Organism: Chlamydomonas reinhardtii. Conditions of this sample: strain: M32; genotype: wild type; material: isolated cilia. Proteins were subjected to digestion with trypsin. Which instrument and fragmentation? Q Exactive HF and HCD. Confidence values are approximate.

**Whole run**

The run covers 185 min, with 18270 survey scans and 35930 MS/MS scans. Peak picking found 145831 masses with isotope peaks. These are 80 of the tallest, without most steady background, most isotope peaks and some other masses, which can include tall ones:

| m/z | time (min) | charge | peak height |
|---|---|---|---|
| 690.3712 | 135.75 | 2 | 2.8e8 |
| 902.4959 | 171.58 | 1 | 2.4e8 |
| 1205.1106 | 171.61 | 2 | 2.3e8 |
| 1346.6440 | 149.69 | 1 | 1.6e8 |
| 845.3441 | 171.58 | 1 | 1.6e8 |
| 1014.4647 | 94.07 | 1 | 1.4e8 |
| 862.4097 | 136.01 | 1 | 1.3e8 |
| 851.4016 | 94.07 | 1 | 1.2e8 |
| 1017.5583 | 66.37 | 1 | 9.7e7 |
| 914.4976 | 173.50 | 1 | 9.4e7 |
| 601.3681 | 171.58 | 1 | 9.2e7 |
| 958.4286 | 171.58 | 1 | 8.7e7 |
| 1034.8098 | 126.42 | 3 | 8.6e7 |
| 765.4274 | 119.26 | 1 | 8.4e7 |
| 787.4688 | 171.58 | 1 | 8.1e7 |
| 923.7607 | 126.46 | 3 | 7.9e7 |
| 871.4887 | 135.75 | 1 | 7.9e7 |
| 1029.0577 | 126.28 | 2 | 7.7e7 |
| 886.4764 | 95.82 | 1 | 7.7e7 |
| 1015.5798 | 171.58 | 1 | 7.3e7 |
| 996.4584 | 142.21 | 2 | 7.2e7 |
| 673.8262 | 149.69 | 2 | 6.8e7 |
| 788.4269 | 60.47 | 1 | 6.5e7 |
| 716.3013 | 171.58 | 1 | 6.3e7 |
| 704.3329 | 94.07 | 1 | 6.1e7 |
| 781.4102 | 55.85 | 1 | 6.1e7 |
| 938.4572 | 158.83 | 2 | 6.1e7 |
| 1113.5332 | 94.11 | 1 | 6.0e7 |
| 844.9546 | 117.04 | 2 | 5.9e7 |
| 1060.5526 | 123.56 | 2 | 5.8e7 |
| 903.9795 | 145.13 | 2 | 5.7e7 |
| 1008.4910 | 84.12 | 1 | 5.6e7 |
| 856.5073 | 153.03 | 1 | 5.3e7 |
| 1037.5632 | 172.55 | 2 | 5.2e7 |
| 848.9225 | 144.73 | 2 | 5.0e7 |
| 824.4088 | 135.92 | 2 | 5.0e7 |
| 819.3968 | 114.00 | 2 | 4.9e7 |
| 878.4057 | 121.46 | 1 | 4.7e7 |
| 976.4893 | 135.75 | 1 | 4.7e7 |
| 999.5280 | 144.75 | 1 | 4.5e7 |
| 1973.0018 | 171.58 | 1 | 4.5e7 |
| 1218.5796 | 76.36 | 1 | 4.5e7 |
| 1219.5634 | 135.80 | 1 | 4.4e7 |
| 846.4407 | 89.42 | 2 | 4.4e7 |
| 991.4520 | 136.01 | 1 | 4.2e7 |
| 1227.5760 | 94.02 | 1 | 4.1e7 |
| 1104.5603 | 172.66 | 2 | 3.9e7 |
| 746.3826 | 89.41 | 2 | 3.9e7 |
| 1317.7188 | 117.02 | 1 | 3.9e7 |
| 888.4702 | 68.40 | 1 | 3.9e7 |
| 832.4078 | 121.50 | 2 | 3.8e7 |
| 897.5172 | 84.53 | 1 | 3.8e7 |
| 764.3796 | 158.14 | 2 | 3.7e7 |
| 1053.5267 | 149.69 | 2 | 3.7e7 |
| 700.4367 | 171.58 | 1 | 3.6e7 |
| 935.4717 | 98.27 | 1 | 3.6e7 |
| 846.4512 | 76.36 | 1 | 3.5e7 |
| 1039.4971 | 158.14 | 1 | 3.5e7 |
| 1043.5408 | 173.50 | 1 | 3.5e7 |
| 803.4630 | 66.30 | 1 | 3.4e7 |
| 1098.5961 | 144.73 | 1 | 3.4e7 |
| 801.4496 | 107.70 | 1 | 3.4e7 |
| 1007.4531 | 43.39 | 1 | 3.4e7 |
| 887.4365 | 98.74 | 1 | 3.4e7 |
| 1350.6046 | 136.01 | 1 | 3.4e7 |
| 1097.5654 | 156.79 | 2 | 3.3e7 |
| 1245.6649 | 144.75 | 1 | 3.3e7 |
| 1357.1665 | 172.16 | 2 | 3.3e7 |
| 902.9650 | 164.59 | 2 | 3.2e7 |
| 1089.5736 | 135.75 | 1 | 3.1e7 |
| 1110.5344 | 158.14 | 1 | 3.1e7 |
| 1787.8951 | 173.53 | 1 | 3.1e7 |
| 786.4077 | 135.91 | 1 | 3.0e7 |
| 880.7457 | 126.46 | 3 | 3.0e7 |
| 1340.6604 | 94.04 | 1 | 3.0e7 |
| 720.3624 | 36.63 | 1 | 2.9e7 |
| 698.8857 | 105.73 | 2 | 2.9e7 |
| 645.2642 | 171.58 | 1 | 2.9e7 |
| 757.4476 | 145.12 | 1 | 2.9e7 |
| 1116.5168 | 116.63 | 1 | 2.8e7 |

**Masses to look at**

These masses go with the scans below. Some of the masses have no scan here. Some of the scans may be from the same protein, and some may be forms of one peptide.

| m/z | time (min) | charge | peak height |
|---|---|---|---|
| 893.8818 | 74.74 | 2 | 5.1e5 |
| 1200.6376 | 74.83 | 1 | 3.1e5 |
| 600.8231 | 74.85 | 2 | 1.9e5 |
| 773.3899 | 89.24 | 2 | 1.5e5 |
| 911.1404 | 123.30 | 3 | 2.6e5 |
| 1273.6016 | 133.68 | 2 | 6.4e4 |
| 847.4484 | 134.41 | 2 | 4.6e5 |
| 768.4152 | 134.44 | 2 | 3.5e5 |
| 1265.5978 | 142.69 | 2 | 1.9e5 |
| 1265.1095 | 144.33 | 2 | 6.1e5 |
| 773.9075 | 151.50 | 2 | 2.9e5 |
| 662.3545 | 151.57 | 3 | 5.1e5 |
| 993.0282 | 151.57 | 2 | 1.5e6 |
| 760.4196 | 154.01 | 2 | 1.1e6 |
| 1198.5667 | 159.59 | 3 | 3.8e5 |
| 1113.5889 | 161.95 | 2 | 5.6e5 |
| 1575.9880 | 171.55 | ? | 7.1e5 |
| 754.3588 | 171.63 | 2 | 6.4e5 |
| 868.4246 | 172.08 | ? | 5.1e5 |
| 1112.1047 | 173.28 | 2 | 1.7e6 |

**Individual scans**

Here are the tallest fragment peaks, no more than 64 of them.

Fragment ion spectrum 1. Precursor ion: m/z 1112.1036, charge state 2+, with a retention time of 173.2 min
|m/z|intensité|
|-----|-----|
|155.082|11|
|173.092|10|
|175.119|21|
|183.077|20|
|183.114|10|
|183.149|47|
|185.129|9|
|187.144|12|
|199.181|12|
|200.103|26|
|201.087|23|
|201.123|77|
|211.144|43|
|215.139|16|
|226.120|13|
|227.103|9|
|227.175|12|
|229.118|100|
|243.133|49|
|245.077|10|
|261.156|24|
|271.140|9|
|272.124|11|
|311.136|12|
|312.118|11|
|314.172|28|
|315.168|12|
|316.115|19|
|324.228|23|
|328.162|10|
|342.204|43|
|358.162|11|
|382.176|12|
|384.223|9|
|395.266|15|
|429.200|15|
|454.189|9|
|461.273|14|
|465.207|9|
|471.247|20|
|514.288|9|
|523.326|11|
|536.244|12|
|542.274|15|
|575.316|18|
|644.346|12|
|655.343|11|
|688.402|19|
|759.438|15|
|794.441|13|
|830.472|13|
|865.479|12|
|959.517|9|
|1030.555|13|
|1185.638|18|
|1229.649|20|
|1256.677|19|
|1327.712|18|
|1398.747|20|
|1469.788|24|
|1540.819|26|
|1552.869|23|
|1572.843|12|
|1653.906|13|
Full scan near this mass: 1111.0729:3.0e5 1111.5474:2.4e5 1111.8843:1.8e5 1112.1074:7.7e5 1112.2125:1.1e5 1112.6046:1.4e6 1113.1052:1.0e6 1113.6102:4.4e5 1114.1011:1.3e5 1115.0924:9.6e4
Matches:
1. DLLEAEPIIAQAEAALNSLNK, probability 99%
Source protein: Dynein beta chain, flagellar outer arm (ODA4, Q39565)
Interpreted peaks:
- 261.156: y2+
- 461.273: y4+
- 575.316: y5+
- 688.402: y6+
- 759.438: y7+
- 830.472: y8+
- 959.517: y9+
- 1030.555: y10+
- 1229.649: y12+
- 1552.869: y15+
- 229.118: b2+
- 342.204: b3+
- 471.247: b4+
- 201.123: a2+
- 271.140: int. AQA
- 272.124: int. AEA
- 314.172: int. LEA
- 315.168: int. LNS
- 324.228: int. PII
- 384.223: int. IAQA
- 395.266: int. PIIA
- 523.326: int. PIIAQ

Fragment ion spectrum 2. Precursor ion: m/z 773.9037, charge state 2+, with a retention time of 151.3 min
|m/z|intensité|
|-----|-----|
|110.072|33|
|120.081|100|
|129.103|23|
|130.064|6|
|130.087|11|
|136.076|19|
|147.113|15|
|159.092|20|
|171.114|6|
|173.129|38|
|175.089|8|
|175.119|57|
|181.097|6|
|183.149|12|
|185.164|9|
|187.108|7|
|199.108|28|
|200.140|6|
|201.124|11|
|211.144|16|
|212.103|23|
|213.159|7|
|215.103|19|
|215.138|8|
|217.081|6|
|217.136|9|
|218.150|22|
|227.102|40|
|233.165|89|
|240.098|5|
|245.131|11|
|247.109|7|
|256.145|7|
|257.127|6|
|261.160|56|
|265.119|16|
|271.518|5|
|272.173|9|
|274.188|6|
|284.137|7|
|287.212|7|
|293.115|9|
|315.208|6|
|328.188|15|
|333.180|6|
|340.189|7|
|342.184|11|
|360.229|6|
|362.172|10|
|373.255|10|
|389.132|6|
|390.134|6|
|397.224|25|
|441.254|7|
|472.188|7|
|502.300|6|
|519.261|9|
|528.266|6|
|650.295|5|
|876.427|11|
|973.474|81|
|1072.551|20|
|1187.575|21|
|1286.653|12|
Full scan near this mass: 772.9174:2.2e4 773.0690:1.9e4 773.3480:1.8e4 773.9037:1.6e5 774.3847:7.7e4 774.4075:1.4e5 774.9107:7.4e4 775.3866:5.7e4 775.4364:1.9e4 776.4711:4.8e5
Matches:
1. FLVDVPNMEEVVR, probability 99%
Source protein: Dynein beta chain, flagellar outer arm (ODA4, Q39565)
Interpreted peaks:
- 175.119: y1+
- 274.188: y2+
- 373.255: y3+
- 502.300: y4+
- 876.427: y7+
- 973.474: y8+
- 1072.551: y9+
- 1187.575: y10+
- 1286.653: y11+
- 261.160: b2+
- 360.229: b3+
- 528.266: y9-NH3++
- 233.165: a2+
- 185.164: int. LV-CO
- 187.108: int. VD-CO
- 212.103: int. PN
- 213.159: int. LV
- 215.103: int. VD
- 328.188: int. LVD
- 390.134: int. MEE
- 472.188: int. PNME
- 120.081: F immonium

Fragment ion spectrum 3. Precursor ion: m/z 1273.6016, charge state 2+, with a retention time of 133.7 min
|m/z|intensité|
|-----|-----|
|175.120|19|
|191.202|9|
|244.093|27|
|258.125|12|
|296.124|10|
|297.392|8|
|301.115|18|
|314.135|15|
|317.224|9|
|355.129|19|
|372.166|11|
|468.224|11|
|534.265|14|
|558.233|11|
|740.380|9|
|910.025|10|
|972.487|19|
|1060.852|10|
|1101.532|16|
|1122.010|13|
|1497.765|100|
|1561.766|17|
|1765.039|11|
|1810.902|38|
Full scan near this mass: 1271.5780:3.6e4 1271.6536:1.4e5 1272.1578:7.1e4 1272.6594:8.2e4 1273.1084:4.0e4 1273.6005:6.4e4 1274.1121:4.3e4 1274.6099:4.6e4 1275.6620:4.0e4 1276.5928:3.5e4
Matches:
1. WANEGLPTDPLSVENGAIM[Oxidation]SNASR via the M+1 peak, probability 80%
2. another sequence or form, probability 20%
Source protein: Dynein beta chain, flagellar outer arm (ODA4, Q39565), if the peptide is right
Interpreted peaks:
- 175.120: y1+
- 534.265: y5+
- 1561.766: y15+
- 258.125: b2+
- 372.166: b3+
- 558.233: b5+
- 972.487: y10-CH4SO+
- 1101.532: y11-CH4SO+
- 1497.765: y15-CH4SO+
- 1810.902: y18-CH4SO+

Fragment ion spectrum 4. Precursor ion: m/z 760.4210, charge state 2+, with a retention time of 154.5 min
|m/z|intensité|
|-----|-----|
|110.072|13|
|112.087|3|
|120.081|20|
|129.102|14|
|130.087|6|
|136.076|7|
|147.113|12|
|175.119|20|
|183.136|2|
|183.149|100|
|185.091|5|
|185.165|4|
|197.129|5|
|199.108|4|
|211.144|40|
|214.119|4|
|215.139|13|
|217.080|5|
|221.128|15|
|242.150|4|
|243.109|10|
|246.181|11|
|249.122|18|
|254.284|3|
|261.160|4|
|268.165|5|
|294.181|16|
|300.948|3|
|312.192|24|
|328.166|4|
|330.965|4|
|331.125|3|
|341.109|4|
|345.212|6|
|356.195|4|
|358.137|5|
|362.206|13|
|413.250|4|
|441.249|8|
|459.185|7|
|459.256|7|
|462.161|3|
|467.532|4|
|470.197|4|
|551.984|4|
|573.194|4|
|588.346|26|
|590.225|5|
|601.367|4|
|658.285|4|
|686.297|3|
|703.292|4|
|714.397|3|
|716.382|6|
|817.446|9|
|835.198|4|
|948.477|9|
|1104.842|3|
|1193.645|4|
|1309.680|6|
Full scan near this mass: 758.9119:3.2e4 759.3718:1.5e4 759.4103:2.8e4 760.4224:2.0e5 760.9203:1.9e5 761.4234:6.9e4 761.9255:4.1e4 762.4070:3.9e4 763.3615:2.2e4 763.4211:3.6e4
Matches:
1. PITFLMTDNQIVK, probability 99%
Source protein: Dynein beta chain, flagellar outer arm (ODA4, Q39565)
Interpreted peaks:
- 147.113: y1+
- 246.181: y2+
- 601.367: y5+
- 817.446: y7+
- 948.477: y8+
- 1309.680: y11+
- 211.144: b2+
- 312.192: b3+
- 459.256: b4+
- 129.102: y1-H2O+
- 130.087: y1-NH3+
- 294.181: b3-H2O+
- 441.249: b4-H2O+
- 183.149: a2+
- 197.129: int. IT-H2O
- 215.139: int. IT
- 217.080: int. TD
- 221.128: int. TF-CO
- 242.150: int. QI
- 243.109: int. NQ
- 249.122: int. TF
- 261.160: int. FL
- 331.125: int. TDN
- 356.195: int. NQI
- 358.137: int. DNQ
- 362.206: int. ITF
- 459.185: int. TDNQ
- 462.161: int. MTDN
- 120.081: F immonium

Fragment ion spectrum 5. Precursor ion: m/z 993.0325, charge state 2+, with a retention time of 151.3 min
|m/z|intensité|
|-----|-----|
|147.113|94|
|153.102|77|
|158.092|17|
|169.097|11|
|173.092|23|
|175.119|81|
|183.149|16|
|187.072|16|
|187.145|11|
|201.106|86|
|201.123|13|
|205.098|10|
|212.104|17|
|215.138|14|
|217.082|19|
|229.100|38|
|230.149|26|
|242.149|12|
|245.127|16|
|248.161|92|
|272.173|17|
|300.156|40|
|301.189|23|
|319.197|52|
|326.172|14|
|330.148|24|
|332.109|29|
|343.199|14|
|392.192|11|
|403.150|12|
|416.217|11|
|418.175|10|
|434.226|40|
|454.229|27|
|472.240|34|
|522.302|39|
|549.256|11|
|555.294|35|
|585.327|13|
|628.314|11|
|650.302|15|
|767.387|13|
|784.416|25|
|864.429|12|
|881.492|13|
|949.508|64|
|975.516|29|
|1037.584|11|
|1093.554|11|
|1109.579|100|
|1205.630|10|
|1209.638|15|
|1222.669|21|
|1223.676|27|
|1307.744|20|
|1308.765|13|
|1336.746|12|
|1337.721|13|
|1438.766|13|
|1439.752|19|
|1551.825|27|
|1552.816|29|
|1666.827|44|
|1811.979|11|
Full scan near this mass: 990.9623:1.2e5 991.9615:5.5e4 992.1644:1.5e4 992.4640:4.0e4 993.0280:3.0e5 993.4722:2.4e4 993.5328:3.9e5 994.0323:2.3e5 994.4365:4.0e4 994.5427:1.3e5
Matches:
1. PMTQGIRPLDLLTDDATK, probability 99%
Source protein: Dynein beta chain, flagellar outer arm (ODA4, Q39565)
Interpreted peaks:
- 147.113: y1+
- 248.161: y2+
- 319.197: y3+
- 434.226: y4+
- 549.256: y5+
- 650.302: y6+
- 229.100: b2+
- 330.148: b3+
- 628.314: b6+
- 784.416: b7+
- 1109.579: b10+
- 555.294: b10++
- 1222.669: b11+
- 1551.825: b14+
- 230.149: y2-H2O+
- 301.189: y3-H2O+
- 416.217: y4-H2O+
- 767.387: b7-NH3+
- 864.429: b8-NH3+
- 1205.630: b11-NH3+
- 201.106: a2+
- 173.092: int. AT
- 187.072: int. DA
- 187.145: int. LT-CO
- 215.138: int. LT
- 217.082: int. TD
- 326.172: int. PLD
- 332.109: int. TDD
- 403.150: int. TDDA
- 418.175: int. MTQG
- 1223.676: b11+ 13C
- 1552.816: b14+ 13C

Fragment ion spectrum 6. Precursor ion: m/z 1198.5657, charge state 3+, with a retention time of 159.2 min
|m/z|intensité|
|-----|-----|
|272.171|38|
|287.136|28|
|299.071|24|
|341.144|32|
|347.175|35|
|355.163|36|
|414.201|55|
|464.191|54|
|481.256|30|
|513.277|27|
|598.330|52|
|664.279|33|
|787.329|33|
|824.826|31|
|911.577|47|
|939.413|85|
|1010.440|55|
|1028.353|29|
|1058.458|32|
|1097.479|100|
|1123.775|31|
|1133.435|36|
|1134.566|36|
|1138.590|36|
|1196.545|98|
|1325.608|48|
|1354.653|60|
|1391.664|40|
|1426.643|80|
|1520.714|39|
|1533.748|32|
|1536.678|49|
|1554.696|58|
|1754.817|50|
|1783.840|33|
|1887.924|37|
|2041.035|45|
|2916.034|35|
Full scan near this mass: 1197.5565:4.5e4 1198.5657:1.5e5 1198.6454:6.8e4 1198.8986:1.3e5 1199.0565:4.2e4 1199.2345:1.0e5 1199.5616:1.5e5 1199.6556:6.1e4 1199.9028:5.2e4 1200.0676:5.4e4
Matches:
1. AIVDQAVEAGREDEEAATALQTEVSAFQAEC[Carbamidomethyl]ER, probability 90%
Source protein: Dynein beta chain, flagellar outer arm (ODA4, Q39565)
Interpreted peaks:
- 464.191: y3+
- 664.279: y5+
- 939.413: y7+
- 1010.440: y8+
- 1097.479: y9+
- 1196.545: y10+
- 1325.608: y11+
- 1426.643: y12+
- 1554.696: y13+
- 598.330: b6+
- 1354.653: b13+
- 1754.817: b17+
- 287.136: y2-NH3+
- 1536.678: y13-H2O+
- 347.175: int. AFQ
- 414.201: int. VDQA

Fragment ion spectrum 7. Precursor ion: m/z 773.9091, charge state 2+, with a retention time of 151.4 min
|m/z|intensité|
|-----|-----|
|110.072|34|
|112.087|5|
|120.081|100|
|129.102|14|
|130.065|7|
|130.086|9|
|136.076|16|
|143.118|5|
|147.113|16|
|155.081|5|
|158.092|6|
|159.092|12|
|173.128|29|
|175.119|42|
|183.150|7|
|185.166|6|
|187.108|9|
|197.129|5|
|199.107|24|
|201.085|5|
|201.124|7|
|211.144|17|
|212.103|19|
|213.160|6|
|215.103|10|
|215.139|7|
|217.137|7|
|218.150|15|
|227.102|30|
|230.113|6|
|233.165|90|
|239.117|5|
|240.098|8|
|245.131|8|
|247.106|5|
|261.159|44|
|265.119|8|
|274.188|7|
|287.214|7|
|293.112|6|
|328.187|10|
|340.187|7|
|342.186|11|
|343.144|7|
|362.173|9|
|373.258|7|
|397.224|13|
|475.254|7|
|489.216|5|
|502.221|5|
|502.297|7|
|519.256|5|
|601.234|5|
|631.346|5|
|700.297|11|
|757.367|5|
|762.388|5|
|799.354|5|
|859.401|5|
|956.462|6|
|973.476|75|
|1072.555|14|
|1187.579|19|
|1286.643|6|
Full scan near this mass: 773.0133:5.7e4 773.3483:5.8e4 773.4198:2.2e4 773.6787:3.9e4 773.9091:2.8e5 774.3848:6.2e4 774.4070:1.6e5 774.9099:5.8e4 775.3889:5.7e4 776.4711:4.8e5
Same precursor as scan 2 and at about the same time. Recurring here: scan 2's y1+, y2+, y3+, y4+, y8+, y9+, y10+ and y11+.
Matches:
1. FLVDVPNMEEVVR, probability 99%
Source protein: Dynein beta chain, flagellar outer arm (ODA4, Q39565)
Interpreted peaks:
- 175.119: y1+
- 274.188: y2+
- 373.258: y3+
- 502.297: y4+
- 631.346: y5+
- 762.388: y6+
- 973.476: y8+
- 1072.555: y9+
- 1187.579: y10+
- 1286.643: y11+
- 261.159: b2+
- 475.254: b4+
- 158.092: y1-NH3+
- 859.401: y7-NH3+
- 956.462: y8-NH3+
- 233.165: a2+
- 185.166: int. LV-CO
- 187.108: int. VD-CO
- 197.129: int. VP
- 212.103: int. PN
- 213.160: int. LV
- 215.103: int. VD
- 328.187: int. LVD
- 343.144: int. PNM
- 700.297: int. PNMEEV
- 112.087: R-NH3 immonium
- 120.081: F immonium

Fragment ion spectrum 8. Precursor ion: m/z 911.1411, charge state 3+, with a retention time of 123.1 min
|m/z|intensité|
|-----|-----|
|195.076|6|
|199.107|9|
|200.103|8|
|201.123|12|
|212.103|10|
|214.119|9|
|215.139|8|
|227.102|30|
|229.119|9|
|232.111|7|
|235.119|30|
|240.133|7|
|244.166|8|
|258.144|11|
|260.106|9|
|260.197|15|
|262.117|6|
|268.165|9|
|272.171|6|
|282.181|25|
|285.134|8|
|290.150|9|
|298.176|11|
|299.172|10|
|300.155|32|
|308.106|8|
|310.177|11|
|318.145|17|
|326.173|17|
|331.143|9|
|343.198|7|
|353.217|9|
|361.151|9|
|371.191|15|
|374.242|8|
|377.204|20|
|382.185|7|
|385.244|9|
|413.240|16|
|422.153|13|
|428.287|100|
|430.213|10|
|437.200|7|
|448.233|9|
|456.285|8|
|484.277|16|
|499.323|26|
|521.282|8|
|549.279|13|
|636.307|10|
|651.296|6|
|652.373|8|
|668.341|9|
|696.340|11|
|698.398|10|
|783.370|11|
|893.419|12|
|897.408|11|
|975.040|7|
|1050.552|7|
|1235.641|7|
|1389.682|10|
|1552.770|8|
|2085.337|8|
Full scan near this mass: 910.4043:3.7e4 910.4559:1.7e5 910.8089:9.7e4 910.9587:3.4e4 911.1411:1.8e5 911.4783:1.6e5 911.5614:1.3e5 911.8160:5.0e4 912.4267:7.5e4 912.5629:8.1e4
Matches:
1. LSNPHFKPEVAAQTTLVNFC[Carbamidomethyl]VTEK via the M+1 peak, probability 85%
2. another sequence or form, probability 15%
Source protein: Dynein beta chain, flagellar outer arm (ODA4, Q39565)
Interpreted peaks:
- 377.204: y3+
- 636.307: y5+
- 783.370: y6+
- 897.408: y7+
- 201.123: b2+
- 549.279: b5+
- 696.340: b6+
- 1050.552: b9+
- 258.144: y2-H2O+
- 521.282: a5+

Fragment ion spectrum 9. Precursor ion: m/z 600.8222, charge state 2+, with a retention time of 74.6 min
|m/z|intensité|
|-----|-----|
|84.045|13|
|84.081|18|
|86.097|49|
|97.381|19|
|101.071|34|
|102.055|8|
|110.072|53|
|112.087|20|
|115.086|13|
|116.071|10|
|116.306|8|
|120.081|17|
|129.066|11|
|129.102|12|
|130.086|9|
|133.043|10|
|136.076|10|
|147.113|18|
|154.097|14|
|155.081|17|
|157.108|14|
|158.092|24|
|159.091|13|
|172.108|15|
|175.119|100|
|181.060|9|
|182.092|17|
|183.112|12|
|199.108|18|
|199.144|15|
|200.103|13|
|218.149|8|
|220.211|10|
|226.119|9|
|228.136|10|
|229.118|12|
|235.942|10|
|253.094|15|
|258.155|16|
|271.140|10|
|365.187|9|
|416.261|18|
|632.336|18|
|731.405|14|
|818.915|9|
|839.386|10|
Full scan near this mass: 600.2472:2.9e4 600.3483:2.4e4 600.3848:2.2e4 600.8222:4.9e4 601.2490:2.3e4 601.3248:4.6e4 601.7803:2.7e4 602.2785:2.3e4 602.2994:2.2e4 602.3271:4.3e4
Matches:
1. QAAAQVTDLQR, probability 99%
Source protein: Dynein beta chain, flagellar outer arm (ODA4, Q39565)
Interpreted peaks:
- 175.119: y1+
- 416.261: y3+
- 632.336: y5+
- 731.405: y6+
- 200.103: b2+
- 271.140: b3+
- 157.108: y1-H2O+
- 158.092: y1-NH3+
- 182.092: b2-H2O+
- 101.071: a1+
- 172.108: a2+
- 84.045: Q-NH3 immonium
- 86.097: L/I immonium
- 112.087: R-NH3 immonium

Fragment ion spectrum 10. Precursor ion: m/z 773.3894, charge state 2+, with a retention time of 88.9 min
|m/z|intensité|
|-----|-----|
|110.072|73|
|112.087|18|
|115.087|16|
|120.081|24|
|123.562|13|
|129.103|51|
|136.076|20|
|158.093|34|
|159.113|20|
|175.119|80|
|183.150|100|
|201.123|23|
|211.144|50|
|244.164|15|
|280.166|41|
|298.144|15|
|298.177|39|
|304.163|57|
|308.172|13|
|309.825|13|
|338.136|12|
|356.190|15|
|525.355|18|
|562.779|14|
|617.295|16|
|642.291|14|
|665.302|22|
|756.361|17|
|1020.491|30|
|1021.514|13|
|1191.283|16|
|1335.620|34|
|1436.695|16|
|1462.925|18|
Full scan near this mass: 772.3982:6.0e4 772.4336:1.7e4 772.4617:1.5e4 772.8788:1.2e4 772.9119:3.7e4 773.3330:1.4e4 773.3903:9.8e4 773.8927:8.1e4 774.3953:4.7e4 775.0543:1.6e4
Matches:
1. PLSVENGAIMSNASR, probability 80%
2. another sequence or form, probability 20%
Source protein: Dynein beta chain, flagellar outer arm (ODA4, Q39565), if the peptide is right
Interpreted peaks:
- 175.119: y1+
- 665.302: y6+
- 1020.491: y10+
- 1335.620: y13+
- 211.144: b2+
- 298.177: b3+
- 158.093: y1-NH3+
- 280.166: b3-H2O+
- 183.150: a2+
- 201.123: int. LS
- 356.190: int. NGAI
- 112.087: R-NH3 immonium

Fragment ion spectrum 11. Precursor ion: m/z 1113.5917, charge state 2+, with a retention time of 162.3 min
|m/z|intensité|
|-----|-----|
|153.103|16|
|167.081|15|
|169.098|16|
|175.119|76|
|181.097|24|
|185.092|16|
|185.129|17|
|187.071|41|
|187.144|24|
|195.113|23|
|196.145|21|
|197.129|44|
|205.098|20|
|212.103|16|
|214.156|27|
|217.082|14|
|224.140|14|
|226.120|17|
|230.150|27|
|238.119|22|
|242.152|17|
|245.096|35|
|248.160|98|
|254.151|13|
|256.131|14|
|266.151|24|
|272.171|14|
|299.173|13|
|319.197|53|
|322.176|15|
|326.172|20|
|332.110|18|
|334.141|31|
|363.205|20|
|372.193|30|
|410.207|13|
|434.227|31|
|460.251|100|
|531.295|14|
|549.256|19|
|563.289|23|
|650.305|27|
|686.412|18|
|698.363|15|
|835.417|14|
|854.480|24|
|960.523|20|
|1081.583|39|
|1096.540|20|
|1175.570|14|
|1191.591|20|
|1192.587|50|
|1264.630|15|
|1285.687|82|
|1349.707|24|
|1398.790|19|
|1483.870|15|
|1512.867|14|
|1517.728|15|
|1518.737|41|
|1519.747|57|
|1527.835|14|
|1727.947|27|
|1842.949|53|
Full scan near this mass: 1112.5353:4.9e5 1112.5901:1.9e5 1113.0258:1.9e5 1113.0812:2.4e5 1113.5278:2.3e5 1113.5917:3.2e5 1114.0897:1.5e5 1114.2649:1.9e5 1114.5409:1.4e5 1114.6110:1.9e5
Compared with scan 5, the neutral mass is about 241.12 Da heavier. Recurring here: scan 5's y2+, y3+, y4+, y5+ and y6+.
Matches:
1. QIPMTQGIRPLDLLTDDATK, probability 90%
Source protein: Dynein beta chain, flagellar outer arm (ODA4, Q39565)
Interpreted peaks:
- 248.160: y2+
- 319.197: y3+
- 434.227: y4+
- 549.256: y5+
- 650.305: y6+
- 1527.835: y14+
- 242.152: b2+
- 230.150: y2-H2O+
- 224.140: b2-H2O+
- 322.176: b3-NH3+
- 214.156: a2+

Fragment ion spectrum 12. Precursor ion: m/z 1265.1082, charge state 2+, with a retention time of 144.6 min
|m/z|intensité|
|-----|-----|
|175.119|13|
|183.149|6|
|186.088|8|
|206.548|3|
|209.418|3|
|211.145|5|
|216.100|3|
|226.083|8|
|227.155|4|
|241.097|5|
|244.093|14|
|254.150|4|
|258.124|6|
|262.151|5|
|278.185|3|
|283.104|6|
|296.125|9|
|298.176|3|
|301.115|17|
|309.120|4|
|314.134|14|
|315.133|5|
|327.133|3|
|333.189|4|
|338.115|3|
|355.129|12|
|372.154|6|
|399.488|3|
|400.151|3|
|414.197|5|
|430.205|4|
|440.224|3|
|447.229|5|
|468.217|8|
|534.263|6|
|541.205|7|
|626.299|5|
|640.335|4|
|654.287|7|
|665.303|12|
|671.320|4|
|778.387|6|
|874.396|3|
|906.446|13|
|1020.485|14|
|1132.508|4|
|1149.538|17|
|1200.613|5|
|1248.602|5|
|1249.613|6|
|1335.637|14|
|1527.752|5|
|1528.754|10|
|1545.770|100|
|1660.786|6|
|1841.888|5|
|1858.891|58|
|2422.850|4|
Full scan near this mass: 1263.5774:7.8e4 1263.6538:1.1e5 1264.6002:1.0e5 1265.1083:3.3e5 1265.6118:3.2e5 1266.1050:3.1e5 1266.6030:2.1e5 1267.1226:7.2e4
Matches:
1. WANEGLPTDPLSVENGAIMSNASR, probability 99%
Source protein: Dynein beta chain, flagellar outer arm (ODA4, Q39565)
Interpreted peaks:
- 175.119: y1+
- 262.151: y2+
- 333.189: y3+
- 447.229: y4+
- 534.263: y5+
- 665.303: y6+
- 778.387: y7+
- 906.446: y9+
- 1020.485: y10+
- 1149.538: y11+
- 1248.602: y12+
- 1335.637: y13+
- 1545.770: y15+
- 1660.786: y16+
- 1858.891: y18+
- 258.124: b2+
- 671.320: b6+
- 430.205: y4-NH3+
- 1132.508: y11-NH3+
- 1527.752: y15-H2O+
- 1528.754: y15-NH3+
- 1841.888: y18-NH3+
- 541.205: b5-NH3+
- 654.287: b6-NH3+
- 183.149: int. LP-CO
- 186.088: int. AN
- 211.145: int. LP
- 216.100: int. NE-CO
- 226.083: int. NE-H2O
- 244.093: int. NE
- 283.104: int. NEG-H2O
- 296.125: int. PTD-H2O
- 298.176: int. PLS
- 301.115: int. NEG
- 314.134: int. PTD
- 315.133: int. ANE
- 372.154: int. ANEG
- 414.197: int. NEGL
- 640.335: int. PLSVEN
- 1249.613: y12+ 13C

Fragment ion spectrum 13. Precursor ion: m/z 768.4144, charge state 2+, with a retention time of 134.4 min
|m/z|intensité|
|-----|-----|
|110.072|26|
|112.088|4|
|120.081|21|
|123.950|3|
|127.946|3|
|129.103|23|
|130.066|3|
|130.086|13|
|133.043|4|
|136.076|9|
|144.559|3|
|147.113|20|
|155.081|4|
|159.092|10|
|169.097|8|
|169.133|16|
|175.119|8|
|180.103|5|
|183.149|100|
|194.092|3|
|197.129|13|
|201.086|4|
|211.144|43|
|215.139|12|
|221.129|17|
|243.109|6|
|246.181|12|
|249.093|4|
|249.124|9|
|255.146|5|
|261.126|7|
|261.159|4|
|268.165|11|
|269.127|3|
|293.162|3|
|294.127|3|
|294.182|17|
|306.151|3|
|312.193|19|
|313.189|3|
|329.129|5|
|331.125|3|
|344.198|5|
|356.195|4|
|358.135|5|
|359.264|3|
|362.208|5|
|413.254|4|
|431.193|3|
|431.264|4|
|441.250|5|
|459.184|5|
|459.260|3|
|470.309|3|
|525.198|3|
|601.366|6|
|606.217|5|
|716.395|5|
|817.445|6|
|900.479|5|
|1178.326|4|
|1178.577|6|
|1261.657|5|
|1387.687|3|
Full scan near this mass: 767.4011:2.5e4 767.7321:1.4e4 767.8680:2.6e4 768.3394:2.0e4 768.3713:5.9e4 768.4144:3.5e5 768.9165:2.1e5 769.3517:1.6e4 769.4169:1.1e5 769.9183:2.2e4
Relative to scan 4, the neutral mass is about 15.99 Da heavier. Recurring here: that scan's b2+, b3+, b4+, y1+, y2+, y5+ and y7+.
Matches:
1. PITFLM[Oxidation]TDNQIVK, probability 99%
Source protein: Dynein beta chain, flagellar outer arm (ODA4, Q39565)
Interpreted peaks:
- 147.113: y1+
- 246.181: y2+
- 359.264: y3+
- 601.366: y5+
- 716.395: y6+
- 817.445: y7+
- 211.144: b2+
- 312.193: b3+
- 459.260: b4+
- 129.103: y1-H2O+
- 130.086: y1-NH3+
- 900.479: y8-CH4SO+
- 294.182: b3-H2O+
- 441.250: b4-H2O+
- 183.149: a2+
- 431.264: a4+
- 197.129: int. IT-H2O
- 215.139: int. IT
- 221.129: int. TF-CO
- 243.109: int. NQ
- 249.124: int. TF
- 261.126: int. LM[Oxidation]
- 261.159: int. FL
- 331.125: int. TDN
- 344.198: int. ITF-H2O
- 356.195: int. NQI
- 358.135: int. DNQ
- 362.208: int. ITF
- 459.184: int. TDNQ
- 120.081: F immonium

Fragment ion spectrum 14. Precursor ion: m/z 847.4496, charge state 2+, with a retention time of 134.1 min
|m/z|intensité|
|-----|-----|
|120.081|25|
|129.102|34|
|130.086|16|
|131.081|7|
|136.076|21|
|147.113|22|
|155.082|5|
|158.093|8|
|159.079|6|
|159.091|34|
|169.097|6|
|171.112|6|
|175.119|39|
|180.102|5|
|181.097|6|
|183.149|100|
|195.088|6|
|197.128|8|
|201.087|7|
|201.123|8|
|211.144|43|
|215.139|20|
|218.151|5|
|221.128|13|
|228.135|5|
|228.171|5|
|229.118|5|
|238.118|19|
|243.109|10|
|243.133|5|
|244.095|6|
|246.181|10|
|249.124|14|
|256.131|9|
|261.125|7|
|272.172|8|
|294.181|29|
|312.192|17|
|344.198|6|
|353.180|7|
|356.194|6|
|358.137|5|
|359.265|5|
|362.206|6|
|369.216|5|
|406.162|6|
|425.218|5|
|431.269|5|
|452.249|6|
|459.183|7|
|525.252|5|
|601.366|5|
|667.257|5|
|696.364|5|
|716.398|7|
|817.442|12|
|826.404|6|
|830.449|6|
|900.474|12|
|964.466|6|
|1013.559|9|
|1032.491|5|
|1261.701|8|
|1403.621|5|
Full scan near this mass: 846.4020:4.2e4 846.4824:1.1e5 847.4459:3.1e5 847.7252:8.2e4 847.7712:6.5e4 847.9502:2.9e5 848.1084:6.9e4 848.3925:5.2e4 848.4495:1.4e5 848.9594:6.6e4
Compared with scan 13, this peptide measures about 158.07 Da heavier. Shared peaks include that scan's y1+, y2+, y3+, y5+, y6+ and y7+. Shifted by that mass: that scan's b2+ to 369.216 (b4+ here).
Matches:
1. GTPITFLM[Oxidation]TDNQIVK, probability 99%
Source protein: Dynein beta chain, flagellar outer arm (ODA4, Q39565)
Interpreted peaks:
- 147.113: y1+
- 246.181: y2+
- 359.265: y3+
- 601.366: y5+
- 716.398: y6+
- 817.442: y7+
- 964.466: y8+
- 159.079: b2+
- 256.131: b3+
- 369.216: b4+
- 129.102: y1-H2O+
- 130.086: y1-NH3+
- 228.171: y2-H2O+
- 900.474: y8-CH4SO+
- 1013.559: y9-CH4SO+
- 238.118: b3-H2O+
- 452.249: b5-H2O+
- 131.081: a2+
- 228.135: a3+
- 294.181: int. TPI-H2O
- 312.192: int. TPI
- 344.198: int. ITF-H2O
- 356.194: int. NQI
- 358.137: int. DNQ
- 362.206: int. ITF
- 459.183: int. TDNQ
- 120.081: F immonium

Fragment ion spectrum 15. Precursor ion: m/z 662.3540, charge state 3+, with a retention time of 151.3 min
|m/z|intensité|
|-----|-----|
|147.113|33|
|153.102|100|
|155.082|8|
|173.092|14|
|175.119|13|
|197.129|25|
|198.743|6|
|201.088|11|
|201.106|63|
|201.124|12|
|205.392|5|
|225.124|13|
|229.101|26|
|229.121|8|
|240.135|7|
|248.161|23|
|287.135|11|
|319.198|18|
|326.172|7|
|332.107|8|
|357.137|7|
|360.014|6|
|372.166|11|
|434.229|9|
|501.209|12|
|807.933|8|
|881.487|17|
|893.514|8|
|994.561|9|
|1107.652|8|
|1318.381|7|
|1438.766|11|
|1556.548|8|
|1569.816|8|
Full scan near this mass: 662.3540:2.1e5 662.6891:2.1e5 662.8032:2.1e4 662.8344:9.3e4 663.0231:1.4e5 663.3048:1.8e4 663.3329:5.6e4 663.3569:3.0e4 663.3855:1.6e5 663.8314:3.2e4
Same neutral mass as scan 5, in a different charge state and at about the same time. Shared peaks include scan 5's b2+, y1+, y2+, y3+ and y4+.
Matches:
1. PMTQGIRPLDLLTDDATK, probability 90%
Source protein: Dynein beta chain, flagellar outer arm (ODA4, Q39565)
Interpreted peaks:
- 147.113: y1+
- 248.161: y2+
- 319.198: y3+
- 434.229: y4+
- 229.101: b2+
- 201.106: a2+
- 287.135: int. TQG
- 326.172: int. PLD
- 332.107: int. TDD

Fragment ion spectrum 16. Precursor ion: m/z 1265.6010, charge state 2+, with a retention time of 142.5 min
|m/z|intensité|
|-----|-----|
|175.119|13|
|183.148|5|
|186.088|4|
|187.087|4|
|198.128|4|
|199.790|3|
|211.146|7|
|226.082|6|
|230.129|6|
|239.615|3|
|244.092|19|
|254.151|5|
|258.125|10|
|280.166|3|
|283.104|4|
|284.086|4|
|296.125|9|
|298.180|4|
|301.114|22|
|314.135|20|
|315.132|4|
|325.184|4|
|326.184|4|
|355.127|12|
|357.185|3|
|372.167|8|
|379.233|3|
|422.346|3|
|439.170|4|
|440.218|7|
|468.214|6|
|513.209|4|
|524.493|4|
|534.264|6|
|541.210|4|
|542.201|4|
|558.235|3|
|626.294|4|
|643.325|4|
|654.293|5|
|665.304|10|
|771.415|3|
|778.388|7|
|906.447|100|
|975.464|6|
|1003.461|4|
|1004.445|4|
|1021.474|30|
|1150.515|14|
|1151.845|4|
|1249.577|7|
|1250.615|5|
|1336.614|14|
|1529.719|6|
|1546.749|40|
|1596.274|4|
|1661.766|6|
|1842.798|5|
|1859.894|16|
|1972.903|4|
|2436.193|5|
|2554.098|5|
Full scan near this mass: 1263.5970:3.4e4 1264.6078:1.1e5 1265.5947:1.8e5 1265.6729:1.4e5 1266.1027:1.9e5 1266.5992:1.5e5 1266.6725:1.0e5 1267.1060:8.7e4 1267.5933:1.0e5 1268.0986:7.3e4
Relative to scan 12, the neutral mass is about 0.99 Da heavier. Shared peaks include scan 12's b2+, y1+, y5+, y6+, y7+ and y9+. Moved by the same mass: scan 12's y10+ to 1021.474, y11+ to 1150.515, y12+ to 1249.577, y13+ to 1336.614, y15+ to 1546.749.
Matches:
1. WANEGLPTDPLSVEN[Deamidated]GAIMSNASR, probability 99%
Source protein: Dynein beta chain, flagellar outer arm (ODA4, Q39565)
Interpreted peaks:
- 175.119: y1+
- 534.264: y5+
- 665.304: y6+
- 778.388: y7+
- 906.447: y9+
- 1021.474: y10+
- 1150.515: y11+
- 1249.577: y12+
- 1336.614: y13+
- 1546.749: y15+
- 1661.766: y16+
- 1859.894: y18+
- 258.125: b2+
- 372.167: b3+
- 558.235: b5+
- 1003.461: y10-H2O+
- 1004.445: y10-NH3+
- 1529.719: y15-NH3+
- 541.210: b5-NH3+
- 654.293: b6-NH3+
- 230.129: a2+
- 183.148: int. LP-CO
- 186.088: int. AN
- 211.146: int. LP
- 226.082: int. NE-H2O
- 244.092: int. NE
- 283.104: int. NEG-H2O
- 296.125: int. PTD-H2O
- 301.114: int. NEG
- 314.135: int. PTD
- 315.132: int. ANE

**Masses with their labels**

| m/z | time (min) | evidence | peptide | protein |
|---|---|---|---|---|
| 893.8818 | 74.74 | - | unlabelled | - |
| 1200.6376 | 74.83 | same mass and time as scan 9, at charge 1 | QAAAQVTDLQR | ODA4 |
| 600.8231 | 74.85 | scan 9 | QAAAQVTDLQR | ODA4 |
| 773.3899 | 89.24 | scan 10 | PLSVENGAIMSNASR (uncertain) | ODA4, if the peptide is right |
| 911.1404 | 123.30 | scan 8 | LSNPHFKPEVAAQTTLVNFC[Carbamidomethyl]VTEK via the M+1 peak | ODA4 |
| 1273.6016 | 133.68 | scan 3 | WANEGLPTDPLSVENGAIM[Oxidation]SNASR via the M+1 peak (uncertain) | ODA4, if the peptide is right |
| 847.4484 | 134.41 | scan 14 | GTPITFLM[Oxidation]TDNQIVK | ODA4 |
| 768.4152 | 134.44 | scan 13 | PITFLM[Oxidation]TDNQIVK | ODA4 |
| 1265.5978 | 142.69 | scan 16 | WANEGLPTDPLSVEN[Deamidated]GAIMSNASR | ODA4 |
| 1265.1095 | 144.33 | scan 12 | WANEGLPTDPLSVENGAIMSNASR | ODA4 |
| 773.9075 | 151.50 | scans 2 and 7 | FLVDVPNMEEVVR | ODA4 |
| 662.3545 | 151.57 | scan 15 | PMTQGIRPLDLLTDDATK | ODA4 |
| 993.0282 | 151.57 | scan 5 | PMTQGIRPLDLLTDDATK | ODA4 |
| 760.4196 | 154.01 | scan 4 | PITFLMTDNQIVK | ODA4 |
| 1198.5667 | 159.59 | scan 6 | AIVDQAVEAGREDEEAATALQTEVSAFQAEC[Carbamidomethyl]ER | ODA4 |
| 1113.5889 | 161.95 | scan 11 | QIPMTQGIRPLDLLTDDATK | ODA4 |
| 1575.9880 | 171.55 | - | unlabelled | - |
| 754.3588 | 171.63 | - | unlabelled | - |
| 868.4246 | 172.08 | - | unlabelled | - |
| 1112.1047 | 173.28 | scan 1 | DLLEAEPIIAQAEAALNSLNK | ODA4 |

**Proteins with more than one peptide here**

- Scans 1, 2, 4, 5, 6, 7, 8, 9, 11, 12, 13, 14, 15 and 16: 10 peptides of Dynein beta chain, flagellar outer arm (ODA4, Q39565). These scans cover residues 2929-2943, 3050-3062, 3132-3142, 3170-3223, 3468-3487, 3490-3513 and 3612-3635 of its 4568 residues. Scans 3 and 10 may belong here too.